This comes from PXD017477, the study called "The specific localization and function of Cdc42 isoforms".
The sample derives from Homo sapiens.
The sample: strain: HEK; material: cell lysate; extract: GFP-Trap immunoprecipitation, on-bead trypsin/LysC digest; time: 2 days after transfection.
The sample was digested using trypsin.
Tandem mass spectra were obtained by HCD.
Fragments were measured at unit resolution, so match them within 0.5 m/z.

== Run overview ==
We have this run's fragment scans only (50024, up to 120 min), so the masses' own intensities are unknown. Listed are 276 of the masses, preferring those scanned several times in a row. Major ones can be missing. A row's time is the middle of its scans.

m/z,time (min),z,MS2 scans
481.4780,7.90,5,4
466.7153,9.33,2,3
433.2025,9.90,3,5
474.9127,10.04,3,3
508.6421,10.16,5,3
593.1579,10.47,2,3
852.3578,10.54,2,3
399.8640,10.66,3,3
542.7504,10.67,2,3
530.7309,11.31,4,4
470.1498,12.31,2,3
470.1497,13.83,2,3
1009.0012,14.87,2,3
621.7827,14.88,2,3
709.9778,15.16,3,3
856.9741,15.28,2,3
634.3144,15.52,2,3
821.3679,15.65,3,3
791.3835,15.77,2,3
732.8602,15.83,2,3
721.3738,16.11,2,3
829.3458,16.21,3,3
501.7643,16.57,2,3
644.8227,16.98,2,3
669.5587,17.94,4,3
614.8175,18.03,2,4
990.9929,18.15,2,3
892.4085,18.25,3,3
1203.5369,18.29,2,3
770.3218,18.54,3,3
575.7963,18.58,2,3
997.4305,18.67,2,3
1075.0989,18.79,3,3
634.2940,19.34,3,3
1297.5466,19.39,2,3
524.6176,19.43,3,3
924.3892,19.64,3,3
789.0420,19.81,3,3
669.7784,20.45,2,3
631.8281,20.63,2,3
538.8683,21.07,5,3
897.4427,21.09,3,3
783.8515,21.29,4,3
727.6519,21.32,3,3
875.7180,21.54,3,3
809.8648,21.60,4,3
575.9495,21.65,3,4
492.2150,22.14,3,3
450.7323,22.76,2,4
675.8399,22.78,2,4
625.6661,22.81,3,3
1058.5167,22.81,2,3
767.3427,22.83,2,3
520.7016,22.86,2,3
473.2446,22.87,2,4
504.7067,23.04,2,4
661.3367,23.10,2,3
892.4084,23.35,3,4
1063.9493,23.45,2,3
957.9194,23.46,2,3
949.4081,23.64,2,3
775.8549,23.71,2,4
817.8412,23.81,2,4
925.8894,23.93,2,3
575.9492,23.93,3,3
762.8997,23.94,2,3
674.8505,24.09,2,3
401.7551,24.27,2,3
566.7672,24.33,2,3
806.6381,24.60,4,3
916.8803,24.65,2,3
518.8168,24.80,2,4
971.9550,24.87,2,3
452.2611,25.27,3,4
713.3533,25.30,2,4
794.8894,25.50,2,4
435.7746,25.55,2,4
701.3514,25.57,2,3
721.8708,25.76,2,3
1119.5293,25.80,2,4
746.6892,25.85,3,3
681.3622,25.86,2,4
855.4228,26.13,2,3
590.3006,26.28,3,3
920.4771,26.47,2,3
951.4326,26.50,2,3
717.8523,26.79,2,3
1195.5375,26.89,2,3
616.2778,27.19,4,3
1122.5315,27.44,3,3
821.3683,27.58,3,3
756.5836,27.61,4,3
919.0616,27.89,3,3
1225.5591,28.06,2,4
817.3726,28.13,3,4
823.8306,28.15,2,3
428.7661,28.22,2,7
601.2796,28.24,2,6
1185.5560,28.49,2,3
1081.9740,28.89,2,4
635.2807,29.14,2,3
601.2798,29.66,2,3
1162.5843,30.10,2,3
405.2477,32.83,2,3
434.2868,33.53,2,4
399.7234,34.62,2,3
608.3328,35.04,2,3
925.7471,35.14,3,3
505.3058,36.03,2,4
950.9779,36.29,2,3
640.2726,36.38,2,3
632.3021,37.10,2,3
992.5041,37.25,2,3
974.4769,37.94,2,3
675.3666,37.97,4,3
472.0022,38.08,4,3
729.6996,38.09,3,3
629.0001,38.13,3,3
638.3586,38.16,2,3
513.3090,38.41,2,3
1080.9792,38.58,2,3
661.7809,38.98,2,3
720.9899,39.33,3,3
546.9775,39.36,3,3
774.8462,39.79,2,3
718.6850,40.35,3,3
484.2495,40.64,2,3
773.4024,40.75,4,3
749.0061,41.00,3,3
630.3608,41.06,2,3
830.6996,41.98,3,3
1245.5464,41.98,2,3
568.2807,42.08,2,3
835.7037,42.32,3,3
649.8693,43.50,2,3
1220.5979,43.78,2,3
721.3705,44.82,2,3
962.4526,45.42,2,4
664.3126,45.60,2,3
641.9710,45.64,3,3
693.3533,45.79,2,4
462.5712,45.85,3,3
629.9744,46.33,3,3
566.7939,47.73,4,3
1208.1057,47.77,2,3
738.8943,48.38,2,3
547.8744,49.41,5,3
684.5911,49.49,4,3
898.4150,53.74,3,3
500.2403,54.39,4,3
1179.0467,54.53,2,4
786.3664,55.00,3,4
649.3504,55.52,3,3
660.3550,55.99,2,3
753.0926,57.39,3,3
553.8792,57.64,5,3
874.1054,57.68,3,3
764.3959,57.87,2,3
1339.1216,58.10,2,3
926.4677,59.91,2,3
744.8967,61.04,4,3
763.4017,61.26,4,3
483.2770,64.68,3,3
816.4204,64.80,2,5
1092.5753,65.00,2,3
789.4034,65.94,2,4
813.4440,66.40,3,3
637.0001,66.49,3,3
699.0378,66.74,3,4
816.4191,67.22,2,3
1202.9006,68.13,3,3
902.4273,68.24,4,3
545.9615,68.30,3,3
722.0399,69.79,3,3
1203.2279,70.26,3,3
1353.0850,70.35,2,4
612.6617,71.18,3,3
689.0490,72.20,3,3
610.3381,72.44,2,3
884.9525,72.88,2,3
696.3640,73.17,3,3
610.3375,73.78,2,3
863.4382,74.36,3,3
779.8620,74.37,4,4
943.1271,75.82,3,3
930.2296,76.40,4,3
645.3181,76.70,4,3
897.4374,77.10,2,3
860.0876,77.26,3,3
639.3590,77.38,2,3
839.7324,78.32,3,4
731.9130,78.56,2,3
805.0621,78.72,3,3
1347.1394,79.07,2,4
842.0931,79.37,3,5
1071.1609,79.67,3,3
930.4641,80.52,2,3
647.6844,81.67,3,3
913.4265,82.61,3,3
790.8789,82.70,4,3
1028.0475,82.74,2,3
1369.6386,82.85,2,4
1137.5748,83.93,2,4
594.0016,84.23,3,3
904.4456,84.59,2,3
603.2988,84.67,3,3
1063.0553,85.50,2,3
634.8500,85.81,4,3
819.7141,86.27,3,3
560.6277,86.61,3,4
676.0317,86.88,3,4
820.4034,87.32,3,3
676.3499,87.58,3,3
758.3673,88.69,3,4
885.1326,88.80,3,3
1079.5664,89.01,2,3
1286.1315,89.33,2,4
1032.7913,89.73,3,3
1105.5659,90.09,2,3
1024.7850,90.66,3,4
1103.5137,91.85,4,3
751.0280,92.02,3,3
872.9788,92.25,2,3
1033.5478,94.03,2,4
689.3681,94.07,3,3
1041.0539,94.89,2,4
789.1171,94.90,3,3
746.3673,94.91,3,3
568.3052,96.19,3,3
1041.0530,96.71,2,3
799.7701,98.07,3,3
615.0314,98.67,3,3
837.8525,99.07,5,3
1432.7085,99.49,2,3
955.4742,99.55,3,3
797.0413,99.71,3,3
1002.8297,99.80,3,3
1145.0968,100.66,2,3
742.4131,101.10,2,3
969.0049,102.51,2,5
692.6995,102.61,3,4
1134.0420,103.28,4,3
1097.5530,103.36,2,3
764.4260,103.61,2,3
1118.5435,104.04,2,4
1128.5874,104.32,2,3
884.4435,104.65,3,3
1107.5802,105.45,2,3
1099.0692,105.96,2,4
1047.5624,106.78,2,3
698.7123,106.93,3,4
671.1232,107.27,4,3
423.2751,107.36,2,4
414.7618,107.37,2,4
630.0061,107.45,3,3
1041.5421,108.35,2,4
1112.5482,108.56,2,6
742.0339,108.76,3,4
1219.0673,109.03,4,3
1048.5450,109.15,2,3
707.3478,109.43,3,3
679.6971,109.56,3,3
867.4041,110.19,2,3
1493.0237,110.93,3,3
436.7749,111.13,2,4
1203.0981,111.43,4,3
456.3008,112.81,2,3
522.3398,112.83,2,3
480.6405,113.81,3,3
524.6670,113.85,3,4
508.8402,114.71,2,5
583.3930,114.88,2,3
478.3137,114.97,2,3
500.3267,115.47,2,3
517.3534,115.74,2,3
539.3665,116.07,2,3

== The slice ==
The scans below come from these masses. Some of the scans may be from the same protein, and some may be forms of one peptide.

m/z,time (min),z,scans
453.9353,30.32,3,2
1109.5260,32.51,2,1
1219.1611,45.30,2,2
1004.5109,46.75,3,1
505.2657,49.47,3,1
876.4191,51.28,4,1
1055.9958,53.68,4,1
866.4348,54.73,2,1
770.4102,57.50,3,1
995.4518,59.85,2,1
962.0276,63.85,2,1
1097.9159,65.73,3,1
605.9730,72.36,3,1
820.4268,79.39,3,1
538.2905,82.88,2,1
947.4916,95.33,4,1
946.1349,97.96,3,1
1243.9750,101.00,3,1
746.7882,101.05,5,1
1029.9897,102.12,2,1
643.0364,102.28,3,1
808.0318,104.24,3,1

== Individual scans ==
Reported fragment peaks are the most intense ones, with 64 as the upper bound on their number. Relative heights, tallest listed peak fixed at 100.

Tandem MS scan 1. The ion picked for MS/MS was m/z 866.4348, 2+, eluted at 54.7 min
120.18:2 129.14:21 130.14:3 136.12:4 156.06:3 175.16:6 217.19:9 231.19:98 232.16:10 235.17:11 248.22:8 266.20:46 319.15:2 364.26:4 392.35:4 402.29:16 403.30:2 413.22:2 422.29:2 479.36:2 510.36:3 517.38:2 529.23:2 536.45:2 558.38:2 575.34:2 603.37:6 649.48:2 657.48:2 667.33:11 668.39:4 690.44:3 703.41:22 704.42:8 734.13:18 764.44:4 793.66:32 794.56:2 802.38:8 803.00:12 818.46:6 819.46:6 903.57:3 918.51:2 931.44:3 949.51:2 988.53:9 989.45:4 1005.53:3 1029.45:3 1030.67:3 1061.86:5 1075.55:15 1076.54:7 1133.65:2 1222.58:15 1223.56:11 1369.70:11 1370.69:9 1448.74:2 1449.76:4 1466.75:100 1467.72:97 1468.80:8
Peak identities:
  175.16 y1+
  402.29 y3+
  517.38 y4+
  703.41 y5+
  818.46 y6+
  931.44 y7+
  988.53 y8+
  1075.55 y9+
  1222.58 y10+
  1369.70 y11+
  1466.75 y12+
  734.13 y12++
  802.38 y13++
  266.20 b2+
  510.36 b4+
  657.48 b5+
  1029.45 b9+
  1448.74 y12-H2O+
  1449.76 y12-NH3+
  793.66 y13-H2O++
  248.22 b2-H2O+
  120.18 Imm-F
  403.30 y3+ isotope
  704.42 y5+ isotope
  989.45 y8+ isotope
  1076.54 y9+ isotope
  1223.56 y10+ isotope
  1370.69 y11+ isotope
  1467.72 y12+ isotope
Proposed peptide: KHPFFSGIDWDNIR
Match probability: 0.99
Lower-ranked matches: none
Source protein: Serine/threonine-protein kinase MRCK alpha (CDC42BPA, Q5VT25)

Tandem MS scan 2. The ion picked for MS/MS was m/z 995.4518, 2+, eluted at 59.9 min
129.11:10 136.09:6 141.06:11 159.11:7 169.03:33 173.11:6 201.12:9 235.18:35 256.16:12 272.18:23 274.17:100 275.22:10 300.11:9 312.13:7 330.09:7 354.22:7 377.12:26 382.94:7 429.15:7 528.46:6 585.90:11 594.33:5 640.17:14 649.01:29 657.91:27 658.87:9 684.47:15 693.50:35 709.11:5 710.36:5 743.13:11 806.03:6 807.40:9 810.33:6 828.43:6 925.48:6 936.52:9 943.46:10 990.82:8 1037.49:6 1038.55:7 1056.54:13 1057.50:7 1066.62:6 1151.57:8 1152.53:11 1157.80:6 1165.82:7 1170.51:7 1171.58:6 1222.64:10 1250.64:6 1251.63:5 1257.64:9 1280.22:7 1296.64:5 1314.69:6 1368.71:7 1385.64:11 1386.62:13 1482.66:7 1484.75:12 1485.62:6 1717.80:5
Peak identities:
  274.17 y3+
  377.12 y4+
  235.18 b2+
  828.43 b7+
  943.46 b8+
  1056.54 b9+
  1170.51 b10+
  585.90 b10++
  1257.64 b11+
  1314.69 b12+
  657.91 b12++
  1385.64 b13+
  693.50 b13++
  1484.75 b14+
  743.13 b14++
  807.40 b15++
  159.11 y2-H2O+
  256.16 y3-H2O+
  354.22 b3-H2O+
  810.33 b7-H2O+
  925.48 b8-H2O+
  1038.55 b9-H2O+
  1152.53 b10-H2O+
  1296.64 b12-H2O+
  649.01 b12-H2O++
  1368.71 b13-NH3+
  684.47 b13-H2O++
  1057.50 b9+ isotope
  1171.58 b10+ isotope
Proposed peptide: HPHDIIDDINSGAVECPAS
Match probability: 0.90
Lower-ranked matches: none
Source protein: Large ribosomal subunit protein uL11 (RPL12, P30050)

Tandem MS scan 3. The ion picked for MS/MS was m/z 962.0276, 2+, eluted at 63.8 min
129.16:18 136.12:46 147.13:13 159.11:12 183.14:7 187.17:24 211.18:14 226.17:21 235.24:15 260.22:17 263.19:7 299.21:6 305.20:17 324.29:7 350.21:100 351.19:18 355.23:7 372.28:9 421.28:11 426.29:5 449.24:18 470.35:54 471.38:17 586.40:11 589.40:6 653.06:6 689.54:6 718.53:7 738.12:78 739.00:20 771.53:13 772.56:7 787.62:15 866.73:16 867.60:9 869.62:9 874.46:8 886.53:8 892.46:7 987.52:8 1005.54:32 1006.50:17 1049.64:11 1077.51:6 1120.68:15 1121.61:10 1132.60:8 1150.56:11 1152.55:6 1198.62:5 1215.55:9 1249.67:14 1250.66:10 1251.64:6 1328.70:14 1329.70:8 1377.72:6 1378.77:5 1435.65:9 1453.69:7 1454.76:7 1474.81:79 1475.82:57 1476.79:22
Peak identities:
  147.13 y1+
  260.22 y2+
  470.35 y4+
  771.53 y7+
  886.53 y8+
  1049.64 y9+
  1120.68 y10+
  1249.67 y11+
  1377.72 y12+
  689.54 y12++
  1474.81 y13+
  738.12 y13++
  787.62 y14++
  187.17 b2+
  350.21 b3+
  449.24 b4+
  874.46 b8+
  1152.55 b10+
  1453.69 b13+
  129.16 y1-H2O+
  355.23 y3-H2O+
  1435.65 b13-H2O+
  159.11 a2+
  421.28 a4+
  136.12 Imm-Y
  351.19 b3+ isotope
  471.38 y4+ isotope
  772.56 y7+ isotope
  1121.61 y10+ isotope
  1250.66 y11+ isotope
  1378.77 y12+ isotope
  1454.76 b13+ isotope
  1475.82 y13+ isotope
Proposed peptide: SVYVPKEAYDSTLPLIK
Match probability: 0.99
Lower-ranked matches: none
Source protein: Serine/threonine-protein kinase MRCK alpha (CDC42BPA, Q5VT25)

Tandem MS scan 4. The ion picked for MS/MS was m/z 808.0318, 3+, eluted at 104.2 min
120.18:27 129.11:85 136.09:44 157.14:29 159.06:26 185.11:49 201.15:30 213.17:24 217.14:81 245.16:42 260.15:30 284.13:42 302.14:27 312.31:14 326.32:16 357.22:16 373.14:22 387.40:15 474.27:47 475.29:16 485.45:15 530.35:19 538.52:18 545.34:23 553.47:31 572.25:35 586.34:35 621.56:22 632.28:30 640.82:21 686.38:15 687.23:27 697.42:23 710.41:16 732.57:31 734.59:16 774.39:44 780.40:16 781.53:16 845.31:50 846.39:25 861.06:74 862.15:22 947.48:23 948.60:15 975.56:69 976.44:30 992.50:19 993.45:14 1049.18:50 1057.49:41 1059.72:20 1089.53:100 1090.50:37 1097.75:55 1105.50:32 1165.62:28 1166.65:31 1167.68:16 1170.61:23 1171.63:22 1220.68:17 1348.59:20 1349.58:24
Peak identities:
  572.25 y4+
  687.23 y5+
  774.39 y6+
  845.31 y7+
  992.50 y8+
  1089.53 y9+
  545.34 y9++
  1348.59 y12+
  861.06 y15++
  975.56 y18++
  1049.18 y19++
  1097.75 y20++
  326.32 b3+
  530.35 b5+
  157.14 y1-H2O+
  1057.49 b10-NH3+
  780.40 b15-H2O++
  201.15 a2+
  120.18 Imm-F
  846.39 y7+ isotope
  993.45 y8+ isotope
  1090.50 y9+ isotope
Proposed peptide: IDPFGGDPFKGSDPFASDCFFR
Match probability: 0.90
Lower-ranked matches: none
Source protein: Epidermal growth factor receptor substrate 15 (EPS15, P42566)

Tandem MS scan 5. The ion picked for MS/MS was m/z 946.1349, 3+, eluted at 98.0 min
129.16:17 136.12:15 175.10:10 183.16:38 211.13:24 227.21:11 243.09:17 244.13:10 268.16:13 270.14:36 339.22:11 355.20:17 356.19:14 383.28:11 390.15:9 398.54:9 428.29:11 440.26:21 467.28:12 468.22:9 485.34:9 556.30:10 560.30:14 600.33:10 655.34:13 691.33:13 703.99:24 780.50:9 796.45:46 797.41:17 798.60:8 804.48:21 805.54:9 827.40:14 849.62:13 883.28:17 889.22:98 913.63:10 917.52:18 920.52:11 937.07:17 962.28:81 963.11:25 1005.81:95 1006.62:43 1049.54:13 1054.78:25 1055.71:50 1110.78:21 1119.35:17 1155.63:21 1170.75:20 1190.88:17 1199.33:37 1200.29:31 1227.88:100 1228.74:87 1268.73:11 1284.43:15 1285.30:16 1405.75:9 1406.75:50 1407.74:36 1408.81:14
Peak identities:
  175.10 y1+
  390.15 y4+
  560.30 y6+
  691.33 y7+
  804.48 y8+
  917.52 y9+
  1155.63 y11+
  1268.73 y12+
  1405.75 y13+
  913.63 y17++
  962.28 y18++
  1005.81 y19++
  1119.35 y21++
  1170.75 y22++
  1199.33 y23++
  1227.88 y24++
  1284.43 y25++
  889.22 y26+++
  270.14 b3+
  383.28 b4+
  440.26 b5+
  600.33 b7+
  827.40 b9+
  485.34 y5-H2O+
  355.20 a4+
  136.12 Imm-Y
  805.54 y8+ isotope
Proposed peptide: GDPLGGCQVSPEGYAHLTHLLMGLASGR
Match probability: 0.90
Lower-ranked matches: none
Source protein: Protein deacetylase HDAC6 (HDAC6, Q9UBN7)

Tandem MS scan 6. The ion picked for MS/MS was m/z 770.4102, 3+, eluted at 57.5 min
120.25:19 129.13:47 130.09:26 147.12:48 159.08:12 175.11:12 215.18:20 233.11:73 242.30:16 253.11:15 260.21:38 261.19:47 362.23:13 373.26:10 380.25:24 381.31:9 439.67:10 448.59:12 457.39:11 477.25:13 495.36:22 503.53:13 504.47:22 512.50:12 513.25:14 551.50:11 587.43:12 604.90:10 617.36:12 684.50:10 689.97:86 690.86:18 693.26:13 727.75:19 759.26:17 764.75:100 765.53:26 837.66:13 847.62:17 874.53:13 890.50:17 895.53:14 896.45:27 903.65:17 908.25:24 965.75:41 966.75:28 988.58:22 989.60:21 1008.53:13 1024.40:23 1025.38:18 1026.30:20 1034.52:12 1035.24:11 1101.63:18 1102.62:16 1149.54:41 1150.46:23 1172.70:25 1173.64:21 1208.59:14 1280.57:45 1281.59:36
Peak identities:
  147.12 y1+
  260.21 y2+
  373.26 y3+
  504.47 y4+
  617.36 y5+
  874.53 y7+
  988.58 y8+
  1101.63 y9+
  551.50 y9++
  1172.70 y10+
  908.25 y16++
  965.75 y17++
  1034.52 y18++
  689.97 y18+++
  727.75 y19+++
  380.25 b3+
  896.45 b8+
  1024.40 b9+
  1208.59 b11+
  604.90 b11++
  903.65 b16++
  129.13 y1-H2O+
  362.23 b3-H2O+
  477.25 b4-H2O+
  693.26 b6-H2O+
  215.18 a2+
  764.75 precursor-H2O+++
  381.31 b3+ isotope
  1025.38 b9+ isotope
  1102.62 y9+ isotope
  1173.64 y10+ isotope
Proposed peptide: ELHDSEGQQLALNKEIMILK
Match probability: 0.99
Lower-ranked matches: none
Source protein: Serine/threonine-protein kinase MRCK alpha (CDC42BPA, Q5VT25)

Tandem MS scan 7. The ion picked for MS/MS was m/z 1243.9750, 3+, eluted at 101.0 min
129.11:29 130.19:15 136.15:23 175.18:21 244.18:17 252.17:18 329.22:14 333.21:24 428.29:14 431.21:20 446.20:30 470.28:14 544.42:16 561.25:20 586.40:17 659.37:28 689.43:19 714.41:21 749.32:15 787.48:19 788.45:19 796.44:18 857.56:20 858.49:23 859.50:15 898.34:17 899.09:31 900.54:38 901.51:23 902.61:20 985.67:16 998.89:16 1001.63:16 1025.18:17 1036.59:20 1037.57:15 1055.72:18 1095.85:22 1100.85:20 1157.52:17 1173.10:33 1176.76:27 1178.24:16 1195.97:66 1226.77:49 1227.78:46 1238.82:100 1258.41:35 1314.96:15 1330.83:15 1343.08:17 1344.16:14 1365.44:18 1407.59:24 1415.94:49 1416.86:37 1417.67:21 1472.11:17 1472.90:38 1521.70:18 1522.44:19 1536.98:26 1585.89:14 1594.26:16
Peak identities:
  333.21 y3+
  446.20 y4+
  561.25 y5+
  689.43 y6+
  788.45 y7+
  998.89 y17++
  1176.76 y20++
  1258.41 y21++
  1314.96 y22++
  1365.44 y23++
  1415.94 y24++
  1594.26 y27++
  1100.85 y28+++
  431.21 b4+
  544.42 b5+
  659.37 b6+
  787.48 b7+
  900.54 b8+
  1001.63 b9+
  1036.59 b18++
  1343.08 b23++
  1407.59 b24++
  1521.70 b26++
  1095.85 b28+++
  129.11 y1-H2O+
  244.18 y2-H2O+
  428.29 y4-H2O+
  1157.52 b20++ or y10-H2O+
  1472.11 b25++ or y25++
  136.15 Imm-Y
  901.51 b8+ isotope
Proposed peptide: LTSELDKLTTLYENLSIHNQQLEEEVKDLADK
Match probability: 0.99
Lower-ranked matches: none
Source protein: Serine/threonine-protein kinase MRCK alpha (CDC42BPA, Q5VT25)

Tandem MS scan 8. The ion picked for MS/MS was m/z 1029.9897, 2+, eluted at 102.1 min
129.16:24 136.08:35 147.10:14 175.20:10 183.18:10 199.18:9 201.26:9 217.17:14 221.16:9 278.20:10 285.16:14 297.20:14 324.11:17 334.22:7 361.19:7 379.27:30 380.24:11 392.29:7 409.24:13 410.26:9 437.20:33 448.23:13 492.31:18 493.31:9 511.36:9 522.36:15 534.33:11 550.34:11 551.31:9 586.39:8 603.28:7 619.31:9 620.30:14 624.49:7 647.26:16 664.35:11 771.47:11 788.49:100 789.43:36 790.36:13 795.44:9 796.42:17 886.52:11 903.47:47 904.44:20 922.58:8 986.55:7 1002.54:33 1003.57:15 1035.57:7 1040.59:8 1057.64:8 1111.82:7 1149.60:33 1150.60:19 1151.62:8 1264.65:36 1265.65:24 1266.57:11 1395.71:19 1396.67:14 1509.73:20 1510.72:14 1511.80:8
Peak identities:
  147.10 y1+
  278.20 y2+
  379.27 y3+
  492.31 y4+
  620.30 y5+
  788.49 y7+
  903.47 y8+
  1002.54 y9+
  1149.60 y10+
  1264.65 y11+
  1395.71 y12+
  1509.73 y13+
  217.17 b2+
  437.20 b4+
  550.34 b5+
  664.35 b6+
  795.44 b7+
  129.16 y1-H2O+
  361.19 y3-H2O+
  603.28 y5-NH3+
  771.47 y7-NH3+
  886.52 y8-NH3+
  199.18 b2-H2O+
  647.26 b6-NH3+
  409.24 a4+
  522.36 a5+
  136.08 Imm-Y
  789.43 y7+ isotope
  904.44 y8+ isotope
  1003.57 y9+ isotope
  1150.60 y10+ isotope
  1265.65 y11+ isotope
  1396.67 y12+ isotope
  1510.72 y13+ isotope
Proposed peptide: LCYGLNMDFVDPAQITMK
Match probability: 0.90
Lower-ranked matches: none
Source protein: Ribonucleoside-diphosphate reductase large subunit (RRM1, P23921)

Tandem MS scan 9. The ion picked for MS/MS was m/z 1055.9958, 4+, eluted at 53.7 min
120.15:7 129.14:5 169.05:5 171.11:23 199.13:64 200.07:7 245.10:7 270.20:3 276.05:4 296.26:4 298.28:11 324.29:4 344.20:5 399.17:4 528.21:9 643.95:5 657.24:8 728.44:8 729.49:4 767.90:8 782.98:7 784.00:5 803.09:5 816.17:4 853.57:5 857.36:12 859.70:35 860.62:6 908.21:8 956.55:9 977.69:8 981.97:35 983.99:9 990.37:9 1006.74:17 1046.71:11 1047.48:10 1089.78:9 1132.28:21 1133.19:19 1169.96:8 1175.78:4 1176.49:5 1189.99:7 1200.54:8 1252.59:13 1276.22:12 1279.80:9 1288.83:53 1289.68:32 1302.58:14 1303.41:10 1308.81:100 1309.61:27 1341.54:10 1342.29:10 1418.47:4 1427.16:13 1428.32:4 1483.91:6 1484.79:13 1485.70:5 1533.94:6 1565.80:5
Peak identities: -
Proposed peptide: unknown

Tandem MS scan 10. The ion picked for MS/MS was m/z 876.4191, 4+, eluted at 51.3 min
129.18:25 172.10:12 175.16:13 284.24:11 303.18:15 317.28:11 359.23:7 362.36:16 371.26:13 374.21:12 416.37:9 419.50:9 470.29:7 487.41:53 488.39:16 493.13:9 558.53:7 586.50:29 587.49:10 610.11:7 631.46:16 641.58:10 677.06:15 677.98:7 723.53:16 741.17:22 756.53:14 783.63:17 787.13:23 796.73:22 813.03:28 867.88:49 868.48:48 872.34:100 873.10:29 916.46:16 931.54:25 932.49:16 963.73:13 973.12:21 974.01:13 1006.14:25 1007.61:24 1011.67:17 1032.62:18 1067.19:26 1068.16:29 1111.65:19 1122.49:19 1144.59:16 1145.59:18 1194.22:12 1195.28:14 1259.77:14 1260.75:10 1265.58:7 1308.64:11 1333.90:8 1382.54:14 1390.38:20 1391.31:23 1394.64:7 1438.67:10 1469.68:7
Peak identities:
  175.16 y1+
  317.28 y3+
  416.37 y4+
  487.41 y5+
  586.50 y6+
  723.53 y7+
  362.36 y7++
  1382.54 y12+
  172.10 b2+
  303.18 b3+
  374.21 b4+
  756.53 b7+
  1007.61 b10+
  1144.59 b11+
  641.58 b12++
  677.06 b13++
  741.17 b14++
  1032.62 b19++
  1194.22 b22++
  796.73 b22+++
  1259.77 b23++
  1067.19 y19-H2O++
  1111.65 y20++ or y30+++
  872.34 precursor-H2O++++
  488.39 y5+ isotope
  587.49 y6+ isotope
Proposed peptide: NGMAIIRPPGHHAQHSLMDGYCMFN[+0.9840]HVAVAAR
Match probability: 0.65
Lower-ranked matches: NGMAIIRPPGHHAQ[+0.9840]HSLMDGYCMFNHVAVAAR 0.15
The doubt is over which residue is modified.
Source protein: Protein deacetylase HDAC6 (HDAC6, Q9UBN7), if the peptide is right

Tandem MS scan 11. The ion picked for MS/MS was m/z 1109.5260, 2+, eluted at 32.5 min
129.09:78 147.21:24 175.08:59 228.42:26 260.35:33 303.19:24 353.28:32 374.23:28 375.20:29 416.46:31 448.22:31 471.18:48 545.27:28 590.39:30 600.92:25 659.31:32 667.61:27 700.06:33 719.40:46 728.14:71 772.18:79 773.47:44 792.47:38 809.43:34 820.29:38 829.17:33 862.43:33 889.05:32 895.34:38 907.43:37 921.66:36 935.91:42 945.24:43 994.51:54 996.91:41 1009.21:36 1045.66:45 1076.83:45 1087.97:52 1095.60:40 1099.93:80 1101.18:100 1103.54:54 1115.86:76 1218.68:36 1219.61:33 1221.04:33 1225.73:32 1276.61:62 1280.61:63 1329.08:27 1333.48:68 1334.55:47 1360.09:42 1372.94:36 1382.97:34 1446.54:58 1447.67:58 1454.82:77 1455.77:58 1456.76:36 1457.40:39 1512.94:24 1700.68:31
Peak identities:
  175.08 y1+
  303.19 y2+
  374.23 y3+
  907.43 y8+
  1276.61 y12+
  1333.48 y13+
  667.61 y13++
  1446.54 y14+
  471.18 b5+
  659.31 b7+
  1334.55 y13+ isotope
  1447.67 y14+ isotope
Proposed peptide: VKGADGMILGGPQSDSDTDAQR
Match probability: 0.99
Lower-ranked matches: none
Source protein: ATPase family gene 2 protein homolog A (AFG2A, Q8NB90)

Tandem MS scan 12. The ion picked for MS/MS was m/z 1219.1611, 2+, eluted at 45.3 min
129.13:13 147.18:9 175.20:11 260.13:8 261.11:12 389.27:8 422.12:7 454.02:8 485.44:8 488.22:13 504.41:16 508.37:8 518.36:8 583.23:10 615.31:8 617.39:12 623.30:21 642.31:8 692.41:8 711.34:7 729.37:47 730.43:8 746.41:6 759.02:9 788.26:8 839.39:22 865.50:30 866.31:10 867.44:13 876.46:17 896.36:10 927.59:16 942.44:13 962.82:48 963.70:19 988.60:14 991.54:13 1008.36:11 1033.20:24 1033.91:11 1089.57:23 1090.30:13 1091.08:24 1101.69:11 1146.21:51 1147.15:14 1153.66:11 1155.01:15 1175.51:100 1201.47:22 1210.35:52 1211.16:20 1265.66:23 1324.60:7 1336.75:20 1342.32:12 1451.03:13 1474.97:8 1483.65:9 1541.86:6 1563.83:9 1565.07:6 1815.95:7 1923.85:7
Relative to scan 6, the neutral mass is about 128.10 Da heavier. Shared peaks include scan 6's y1+, y2+, y4+, y5+, y8+ and y9+. Moved by the same mass: that scan's b3+ to 508.37 (b4+ here), b11+ to 1336.75 (b12+ here).
Peak identities:
  147.18 y1+
  260.13 y2+
  504.41 y4+
  617.39 y5+
  746.41 y6+
  988.60 y8+
  1101.69 y9+
  1541.86 y13+
  1091.08 y19++
  508.37 b4+
  623.30 b5+
  839.39 b7+
  896.36 b8+
  1265.66 b11+
  1336.75 b12+
  1563.83 b14+
  1033.20 b18++
  1089.57 b19++
  129.13 y1-H2O+
  729.37 y6-NH3+
  692.41 b6-H2O+
  1146.21 b20++ or y20-H2O++
  1210.35 precursor-H2O++
  730.43 y6-NH3+ isotope
Proposed peptide: KELHDSEGQQLALNKEIMILK
Match probability: 0.99
Lower-ranked matches: none
Source protein: Serine/threonine-protein kinase MRCK alpha (CDC42BPA, Q5VT25)

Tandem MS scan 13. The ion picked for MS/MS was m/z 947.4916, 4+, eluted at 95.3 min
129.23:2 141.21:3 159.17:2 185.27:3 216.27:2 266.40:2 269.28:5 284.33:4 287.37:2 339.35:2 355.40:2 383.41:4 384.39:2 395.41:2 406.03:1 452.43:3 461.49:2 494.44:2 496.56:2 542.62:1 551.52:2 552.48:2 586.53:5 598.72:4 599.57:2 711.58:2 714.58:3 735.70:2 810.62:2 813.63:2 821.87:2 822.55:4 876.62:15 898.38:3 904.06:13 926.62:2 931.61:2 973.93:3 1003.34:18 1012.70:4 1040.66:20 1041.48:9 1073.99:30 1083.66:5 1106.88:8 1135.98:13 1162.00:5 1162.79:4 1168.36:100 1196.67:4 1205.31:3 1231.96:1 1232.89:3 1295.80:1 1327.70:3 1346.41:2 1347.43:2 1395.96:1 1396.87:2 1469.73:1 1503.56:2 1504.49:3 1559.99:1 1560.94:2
Peak identities:
  711.58 y6+
  810.62 y7+
  1012.70 y9+
  1083.66 y10+
  1196.67 y11+
  1346.41 y24++
  973.93 y26+++
  1503.56 y27++
  1040.66 y28+++
  159.17 b2+
  287.37 b3+
  141.21 b2-H2O+
  269.28 b3-H2O+
Proposed peptide: ASQPSVVISQVIDMRDEEFSVSSVLASDVIHASRK
Match probability: 0.99
Lower-ranked matches: none
Source protein: Serine/threonine-protein kinase MRCK alpha (CDC42BPA, Q5VT25)

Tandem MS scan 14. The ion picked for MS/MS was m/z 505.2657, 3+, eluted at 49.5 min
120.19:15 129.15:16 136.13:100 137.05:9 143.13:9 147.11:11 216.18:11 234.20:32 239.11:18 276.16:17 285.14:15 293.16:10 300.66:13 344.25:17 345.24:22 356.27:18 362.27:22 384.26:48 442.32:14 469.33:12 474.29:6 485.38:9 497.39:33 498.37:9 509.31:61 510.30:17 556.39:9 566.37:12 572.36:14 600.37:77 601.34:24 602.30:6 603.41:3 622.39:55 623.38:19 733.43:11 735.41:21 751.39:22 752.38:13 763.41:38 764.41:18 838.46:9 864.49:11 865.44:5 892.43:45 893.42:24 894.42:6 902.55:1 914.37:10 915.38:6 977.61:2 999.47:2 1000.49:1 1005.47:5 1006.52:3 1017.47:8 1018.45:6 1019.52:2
Peak identities:
  147.11 y1+
  234.20 y2+
  362.27 y3+
  509.31 y4+
  622.39 y5+
  751.39 y6+
  914.37 y7+
  1017.47 y8+
  285.14 b2+
  143.13 b2++
  384.26 b3+
  497.39 b4+
  600.37 b5+
  300.66 b5++
  763.41 b6+
  892.43 b7+
  1005.47 b8+
  216.18 y2-H2O+
  344.25 y3-H2O+
  345.24 y3-NH3+
  733.43 y6-H2O+
  356.27 a3+
  469.33 a4+
  572.36 a5+
  129.15 a1+ or y1-H2O+
  120.19 Imm-F
  136.13 Imm-Y
  498.37 b4+ isotope
  510.30 y4+ isotope
  601.34 b5+ isotope
  623.38 y5+ isotope
  752.38 y6+ isotope
  764.41 b6+ isotope
  893.42 b7+ isotope
  915.38 y7+ isotope
  1006.52 b8+ isotope
  1018.45 y8+ isotope
Proposed peptide: RQVLCYELFQSK
Match probability: 0.90
Lower-ranked matches: none
Source protein: Serine/threonine-protein kinase MRCK alpha (CDC42BPA, Q5VT25)

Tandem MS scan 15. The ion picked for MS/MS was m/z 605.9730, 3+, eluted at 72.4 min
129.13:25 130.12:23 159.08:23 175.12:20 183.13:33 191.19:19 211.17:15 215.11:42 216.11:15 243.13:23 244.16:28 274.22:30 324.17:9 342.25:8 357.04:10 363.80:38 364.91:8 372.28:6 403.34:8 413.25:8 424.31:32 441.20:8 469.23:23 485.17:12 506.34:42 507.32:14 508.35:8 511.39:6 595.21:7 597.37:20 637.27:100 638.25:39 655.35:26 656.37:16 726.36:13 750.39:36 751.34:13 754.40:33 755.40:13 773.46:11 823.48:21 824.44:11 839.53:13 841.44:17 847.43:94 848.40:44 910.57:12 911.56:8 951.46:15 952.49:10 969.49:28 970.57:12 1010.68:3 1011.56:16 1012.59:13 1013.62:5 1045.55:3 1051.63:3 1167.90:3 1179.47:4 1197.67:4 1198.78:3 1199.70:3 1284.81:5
Peak identities:
  175.12 y1+
  274.22 y2+
  403.34 y3+
  506.34 y4+
  637.27 y5+
  750.39 y6+
  847.43 y7+
  424.31 y7++
  469.23 b4+
  655.35 b5+
  754.40 b6+
  841.44 b7+
  969.49 b8+
  485.17 b8++
  1045.55 y9-NH3+
  951.46 b8-H2O+
  191.19 a2+
  726.36 a6+
  159.08 Imm-W
  507.32 y4+ isotope
  638.25 y5+ isotope
  751.34 y6+ isotope
  755.40 b6+ isotope
  848.40 y7+ isotope
  952.49 b8-H2O+ isotope
  970.57 b8+ isotope
Proposed peptide: AFIHWVSQPLMCEVR
Match probability: 0.90
Lower-ranked matches: none
Source protein: Glutamine--tRNA ligase (QARS1, P47897)

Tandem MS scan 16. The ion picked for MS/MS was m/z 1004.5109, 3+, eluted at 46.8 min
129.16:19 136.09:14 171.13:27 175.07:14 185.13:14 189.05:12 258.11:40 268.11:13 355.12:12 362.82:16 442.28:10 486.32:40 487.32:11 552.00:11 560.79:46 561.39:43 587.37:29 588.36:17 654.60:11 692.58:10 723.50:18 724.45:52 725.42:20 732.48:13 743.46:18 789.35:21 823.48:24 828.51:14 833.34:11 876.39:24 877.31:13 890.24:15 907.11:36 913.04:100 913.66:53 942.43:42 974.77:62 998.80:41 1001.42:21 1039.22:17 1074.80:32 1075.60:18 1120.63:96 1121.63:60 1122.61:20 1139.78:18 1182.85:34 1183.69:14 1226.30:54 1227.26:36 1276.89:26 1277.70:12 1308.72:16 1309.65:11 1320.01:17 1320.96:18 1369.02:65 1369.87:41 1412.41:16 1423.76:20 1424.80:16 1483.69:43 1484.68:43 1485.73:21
Peak identities:
  175.07 y1+
  486.32 y4+
  587.37 y5+
  724.45 y6+
  362.82 y6++
  823.48 y7+
  1120.63 y10+
  560.79 y10++
  1308.72 y12+
  1423.76 y13+
  876.39 y16++
  974.77 y18++
  1039.22 y19++
  1074.80 y20++
  1182.85 y22++
  1226.30 y23++
  1276.89 y24++
  1320.01 y25++
  1369.02 y26++
  913.04 y26+++
  1412.41 y27++
  189.05 b2+
  171.13 b2-H2O+
  258.11 b3-H2O+
  355.12 b4-H2O+
  442.28 b5-H2O+
  998.80 precursor-H2O+++
  487.32 y4+ isotope
  725.42 y6+ isotope
  1121.63 y10+ isotope
  1309.65 y12+ isotope
  1424.80 y13+ isotope
Proposed peptide: STSPSTSSEAEPVKTVDSTPLSVHTPTLR
Match probability: 0.99
Lower-ranked matches: none
Source protein: a variant or close relative of Serine/threonine-protein kinase MRCK alpha (CDC42BPA, Q5VT25)

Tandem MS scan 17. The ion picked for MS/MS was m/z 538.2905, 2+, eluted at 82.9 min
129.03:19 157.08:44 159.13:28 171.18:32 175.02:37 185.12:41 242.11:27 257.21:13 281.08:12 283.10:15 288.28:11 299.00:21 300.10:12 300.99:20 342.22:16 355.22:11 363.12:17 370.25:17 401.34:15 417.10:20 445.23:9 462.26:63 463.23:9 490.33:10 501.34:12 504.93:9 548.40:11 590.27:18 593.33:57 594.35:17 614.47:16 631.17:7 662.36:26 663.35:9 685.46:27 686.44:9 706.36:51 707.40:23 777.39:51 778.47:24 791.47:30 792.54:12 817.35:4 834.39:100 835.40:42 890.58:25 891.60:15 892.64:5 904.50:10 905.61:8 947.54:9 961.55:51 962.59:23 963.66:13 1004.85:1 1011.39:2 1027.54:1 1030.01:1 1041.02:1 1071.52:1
Peak identities:
  175.02 y1+
  288.28 y2+
  462.26 y4+
  593.33 y5+
  706.36 y6+
  777.39 y7+
  834.39 y8+
  947.54 y9+
  129.03 b2+
  242.11 b3+
  370.25 b5+
  685.46 b8+
  157.08 y1-H2O+
  445.23 y4-NH3+
  817.35 y8-NH3+
  281.08 b4-H2O+
  342.22 a5+
  463.23 y4+ isotope
  594.35 y5+ isotope
  686.44 b8+ isotope
  707.40 y6+ isotope
  778.47 y7+ isotope
  835.40 y8+ isotope
Proposed peptide: GALGALMACLR
Match probability: 0.90
Lower-ranked matches: none
Source protein: tRNA (32-2'-O)-methyltransferase regulator THADA (THADA, Q6YHU6)

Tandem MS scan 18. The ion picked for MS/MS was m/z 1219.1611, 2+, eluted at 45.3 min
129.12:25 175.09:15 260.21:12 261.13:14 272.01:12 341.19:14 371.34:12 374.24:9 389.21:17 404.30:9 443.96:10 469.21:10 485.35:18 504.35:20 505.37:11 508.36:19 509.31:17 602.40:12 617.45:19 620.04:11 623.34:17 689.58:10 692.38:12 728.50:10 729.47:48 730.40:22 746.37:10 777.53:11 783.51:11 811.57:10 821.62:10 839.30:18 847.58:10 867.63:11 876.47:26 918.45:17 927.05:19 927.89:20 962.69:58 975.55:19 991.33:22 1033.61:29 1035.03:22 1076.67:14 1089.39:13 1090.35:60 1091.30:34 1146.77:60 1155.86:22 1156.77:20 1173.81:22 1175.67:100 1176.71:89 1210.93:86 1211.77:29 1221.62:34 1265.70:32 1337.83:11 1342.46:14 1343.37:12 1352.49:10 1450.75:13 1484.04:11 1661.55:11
The same precursor as scan 12 and at about the same time. Recurring here: scan 12's b4+, b5+, b7+, b11+, y2+, y4+, y5+ and y6+.
Peak identities:
  260.21 y2+
  504.35 y4+
  617.45 y5+
  746.37 y6+
  371.34 b3+
  508.36 b4+
  623.34 b5+
  839.30 b7+
  1265.70 b11+
  129.12 y1-H2O+
  728.50 y6-H2O+
  729.47 y6-NH3+
  692.38 b6-H2O+
  811.57 a7+
  730.40 y6-NH3+ isotope
Proposed peptide: KELHDSEGQQLALNKEIMILK
Match probability: 0.99
Lower-ranked matches: none
Source protein: Serine/threonine-protein kinase MRCK alpha (CDC42BPA, Q5VT25)

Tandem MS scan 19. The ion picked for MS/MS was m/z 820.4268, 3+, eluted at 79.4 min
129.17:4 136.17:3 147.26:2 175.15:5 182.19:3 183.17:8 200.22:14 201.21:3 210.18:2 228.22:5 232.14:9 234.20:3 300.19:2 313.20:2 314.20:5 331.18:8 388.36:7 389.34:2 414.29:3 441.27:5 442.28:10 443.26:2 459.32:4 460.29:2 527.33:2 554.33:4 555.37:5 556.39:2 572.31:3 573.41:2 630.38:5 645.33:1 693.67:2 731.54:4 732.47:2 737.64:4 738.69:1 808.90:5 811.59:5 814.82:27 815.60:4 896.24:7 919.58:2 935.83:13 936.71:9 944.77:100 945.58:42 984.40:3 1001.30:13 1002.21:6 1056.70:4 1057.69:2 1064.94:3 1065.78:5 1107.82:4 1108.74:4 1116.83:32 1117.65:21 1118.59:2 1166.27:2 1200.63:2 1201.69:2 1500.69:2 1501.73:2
Peak identities:
  175.15 y1+
  388.36 y3+
  737.64 y13++
  896.24 y16++
  944.77 y17++
  1001.30 y18++
  1116.83 y20++
  1166.27 y21++
  228.22 b2+
  459.32 b4+
  572.31 b5+
  210.18 b2-H2O+
  441.27 b4-H2O+
  442.28 b4-NH3+
  554.33 b5-H2O+
  555.37 b5-NH3+
  200.22 a2+
  935.83 y17-H2O++ or y17-NH3++
  814.82 precursor-H2O+++
  136.17 Imm-Y
  389.34 y3+ isotope
  443.26 b4-NH3+ isotope
  556.39 b5-NH3+ isotope
Proposed peptide: QVCQLPGLFSYAQHIASIDGRR
Match probability: 0.85
Lower-ranked matches: none
Source protein: Mitochondrial carrier homolog 2 (MTCH2, Q9Y6C9)

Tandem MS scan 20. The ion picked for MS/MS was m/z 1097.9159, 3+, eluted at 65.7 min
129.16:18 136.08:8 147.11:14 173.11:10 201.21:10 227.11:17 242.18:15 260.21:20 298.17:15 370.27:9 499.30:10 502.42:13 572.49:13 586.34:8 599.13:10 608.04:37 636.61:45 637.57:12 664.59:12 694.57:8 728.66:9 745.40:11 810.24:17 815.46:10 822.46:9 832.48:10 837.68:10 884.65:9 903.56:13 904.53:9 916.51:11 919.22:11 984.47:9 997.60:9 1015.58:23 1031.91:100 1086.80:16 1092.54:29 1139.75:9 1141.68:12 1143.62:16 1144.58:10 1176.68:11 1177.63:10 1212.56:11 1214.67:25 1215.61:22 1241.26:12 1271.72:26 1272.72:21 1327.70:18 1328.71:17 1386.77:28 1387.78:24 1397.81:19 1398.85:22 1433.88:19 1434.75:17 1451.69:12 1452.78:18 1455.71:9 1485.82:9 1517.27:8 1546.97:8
Peak identities:
  147.11 y1+
  260.21 y2+
  502.42 y4+
  745.40 y6+
  832.48 y7+
  903.56 y8+
  1271.72 y12+
  636.61 y12++
  1386.77 y13+
  1485.82 y14+
  837.68 y16++
  919.22 y17++
  242.18 b2+
  370.27 b3+
  499.30 b4+
  586.34 b5+
  815.46 b7+
  916.51 b8+
  1015.58 b9+
  1143.62 b10+
  572.49 b10++
  1327.70 b12+
  664.59 b12++
  1455.71 b13+
  728.66 b13++
  129.16 y1-H2O+
  997.60 b9-H2O+
  608.04 b11++ or y11++
  1214.67 y11+ or b11+
  136.08 Imm-Y
  904.53 y8+ isotope
  1272.72 y12+ isotope
  1328.71 b12+ isotope
  1387.78 y13+ isotope
Proposed peptide: KLQESTQTVQALQYSTVDGPLTASKDLEIK
Match probability: 0.99
Lower-ranked matches: none
Source protein: Serine/threonine-protein kinase MRCK alpha (CDC42BPA, Q5VT25)

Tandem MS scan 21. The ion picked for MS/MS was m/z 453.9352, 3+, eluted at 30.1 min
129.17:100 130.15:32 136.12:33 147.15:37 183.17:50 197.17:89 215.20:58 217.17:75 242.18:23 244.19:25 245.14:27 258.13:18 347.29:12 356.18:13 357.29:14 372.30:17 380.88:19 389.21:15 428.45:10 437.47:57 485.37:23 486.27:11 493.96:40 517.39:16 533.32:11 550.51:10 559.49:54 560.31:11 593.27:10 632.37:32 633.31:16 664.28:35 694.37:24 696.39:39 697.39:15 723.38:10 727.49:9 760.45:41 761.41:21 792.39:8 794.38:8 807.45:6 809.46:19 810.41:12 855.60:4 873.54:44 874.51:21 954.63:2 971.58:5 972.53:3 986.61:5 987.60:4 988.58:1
Peak identities:
  147.15 y1+
  389.21 y3+
  517.39 y4+
  632.37 y5+
  760.45 y6+
  380.88 y6++
  873.54 y7+
  437.47 y7++
  986.61 y8+
  493.96 y8++
  559.49 y9++
  971.58 b8+
  129.17 y1-H2O+
  258.13 y2-H2O+
  855.60 y7-H2O+
  428.45 y7-H2O++
  550.51 y9-H2O++
  954.63 b8-NH3+
  215.20 a2+
  633.31 y5+ isotope
  761.41 y6+ isotope
  874.51 y7+ isotope
  972.53 b8+ isotope
  987.60 y8+ isotope
Proposed peptide: EIMILKDKLEK
Match probability: 0.95
Lower-ranked matches: none
Source protein: Serine/threonine-protein kinase MRCK alpha (CDC42BPA, Q5VT25)

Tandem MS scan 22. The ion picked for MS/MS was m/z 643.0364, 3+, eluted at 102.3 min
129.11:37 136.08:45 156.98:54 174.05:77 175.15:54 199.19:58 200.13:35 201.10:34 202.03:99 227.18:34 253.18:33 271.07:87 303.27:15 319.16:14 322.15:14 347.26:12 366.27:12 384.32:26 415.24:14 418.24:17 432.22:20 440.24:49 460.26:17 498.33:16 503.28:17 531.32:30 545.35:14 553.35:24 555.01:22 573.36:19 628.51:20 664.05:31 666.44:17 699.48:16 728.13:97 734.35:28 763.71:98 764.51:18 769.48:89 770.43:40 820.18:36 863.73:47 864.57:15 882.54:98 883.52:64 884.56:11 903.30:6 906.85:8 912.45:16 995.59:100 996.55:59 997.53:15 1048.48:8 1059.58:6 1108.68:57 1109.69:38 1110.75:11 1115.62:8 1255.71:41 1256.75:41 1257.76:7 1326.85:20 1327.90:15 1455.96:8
Peak identities:
  303.27 y2+
  440.24 y3+
  553.35 y4+
  666.44 y5+
  769.48 y6+
  882.54 y7+
  995.59 y8+
  498.33 y8++
  1108.68 y9+
  555.01 y9++
  1255.71 y10+
  628.51 y10++
  1326.85 y11+
  664.05 y11++
  699.48 y12++
  728.13 y13++
  763.71 y14++
  820.18 y15++
  863.73 y16++
  906.85 y17++
  202.03 b2+
  271.07 b3-H2O+
  174.05 a2+
  573.36 a7+
  770.43 y6+ isotope
  883.52 y7+ isotope
  996.55 y8+ isotope
  1109.69 y9+ isotope
  1256.75 y10+ isotope
  1327.90 y11+ isotope
Proposed peptide: NSSLAGAAFLLLCLLHKR
Match probability: 0.90
Lower-ranked matches: none
Source protein: ATP-binding cassette sub-family D member 3 (ABCD3, P28288)

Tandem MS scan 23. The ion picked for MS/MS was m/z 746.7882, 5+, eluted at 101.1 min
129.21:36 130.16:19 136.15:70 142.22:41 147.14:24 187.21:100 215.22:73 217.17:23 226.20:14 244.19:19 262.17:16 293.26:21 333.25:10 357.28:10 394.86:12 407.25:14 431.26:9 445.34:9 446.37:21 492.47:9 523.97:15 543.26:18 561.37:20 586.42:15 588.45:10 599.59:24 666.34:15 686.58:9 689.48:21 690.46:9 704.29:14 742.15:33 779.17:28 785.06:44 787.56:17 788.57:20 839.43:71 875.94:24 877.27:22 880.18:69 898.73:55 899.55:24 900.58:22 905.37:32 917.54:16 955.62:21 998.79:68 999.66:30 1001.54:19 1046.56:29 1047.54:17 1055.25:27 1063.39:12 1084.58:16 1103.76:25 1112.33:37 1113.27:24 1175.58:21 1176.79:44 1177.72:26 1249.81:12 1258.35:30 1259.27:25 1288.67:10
The same neutral mass as scan 7, at another charge and at about the same time. The peaks in common include scan 7's y3+, y4+, y5+, y6+, y7+, y17++, y20++ and y21++.
Peak identities:
  147.14 y1+
  262.17 y2+
  333.25 y3+
  446.37 y4+
  561.37 y5+
  689.48 y6+
  788.57 y7+
  917.54 y8+
  1046.56 y9+
  523.97 y9++
  1175.58 y10+
  588.45 y10++
  1288.67 y11+
  898.73 y15++
  998.79 y17++
  666.34 y17+++
  1055.25 y18++
  1112.33 y19++
  742.15 y19+++
  1176.79 y20++
  785.06 y20+++
  1258.35 y21++
  839.43 y21+++
  215.22 b2+
  431.26 b4+
  787.56 b7+
  1001.54 b9+
  129.21 y1-H2O+
  244.19 y2-H2O+
  543.26 y5-H2O+
  187.21 a2+
  1084.58 b10-H2O+ or b19-H2O++
  136.15 Imm-Y
  690.46 y6+ isotope
  1047.54 y9+ isotope
Proposed peptide: LTSELDKLTTLYENLSIHNQQLEEEVKDLADK
Match probability: 0.99
Lower-ranked matches: none
Source protein: Serine/threonine-protein kinase MRCK alpha (CDC42BPA, Q5VT25)

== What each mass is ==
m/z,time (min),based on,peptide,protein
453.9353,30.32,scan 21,EIMILKDKLEK,CDC42BPA
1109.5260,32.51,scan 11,VKGADGMILGGPQSDSDTDAQR,AFG2A
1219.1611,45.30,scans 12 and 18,KELHDSEGQQLALNKEIMILK,CDC42BPA
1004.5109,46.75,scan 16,STSPSTSSEAEPVKTVDSTPLSVHTPTLR,a variant or close relative of CDC42BPA
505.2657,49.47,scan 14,RQVLCYELFQSK,CDC42BPA
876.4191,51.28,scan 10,NGMAIIRPPGHHAQHSLMDGYCMFN[+0.9840]HVAVAAR (uncertain),"HDAC6, if the peptide is right"
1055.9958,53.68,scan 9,unlabelled,-
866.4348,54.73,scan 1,KHPFFSGIDWDNIR,CDC42BPA
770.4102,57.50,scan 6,ELHDSEGQQLALNKEIMILK,CDC42BPA
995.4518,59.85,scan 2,HPHDIIDDINSGAVECPAS,RPL12
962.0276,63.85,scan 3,SVYVPKEAYDSTLPLIK,CDC42BPA
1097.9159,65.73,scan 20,KLQESTQTVQALQYSTVDGPLTASKDLEIK,CDC42BPA
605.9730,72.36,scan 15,AFIHWVSQPLMCEVR,QARS1
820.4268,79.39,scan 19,QVCQLPGLFSYAQHIASIDGRR,MTCH2
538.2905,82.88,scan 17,GALGALMACLR,THADA
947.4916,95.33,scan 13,ASQPSVVISQVIDMRDEEFSVSSVLASDVIHASRK,CDC42BPA
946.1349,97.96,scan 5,GDPLGGCQVSPEGYAHLTHLLMGLASGR,HDAC6
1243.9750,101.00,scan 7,LTSELDKLTTLYENLSIHNQQLEEEVKDLADK,CDC42BPA
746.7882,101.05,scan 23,LTSELDKLTTLYENLSIHNQQLEEEVKDLADK,CDC42BPA
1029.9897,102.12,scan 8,LCYGLNMDFVDPAQITMK,RRM1
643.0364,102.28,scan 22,NSSLAGAAFLLLCLLHKR,ABCD3
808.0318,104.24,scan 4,IDPFGGDPFKGSDPFASDCFFR,EPS15

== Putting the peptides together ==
- Scans 1, 3, 6, 7, 12, 13, 14, 16, 18, 20, 21 and 23: 10 peptides of Serine/threonine-protein kinase MRCK alpha (CDC42BPA, Q5VT25) or of its close relatives.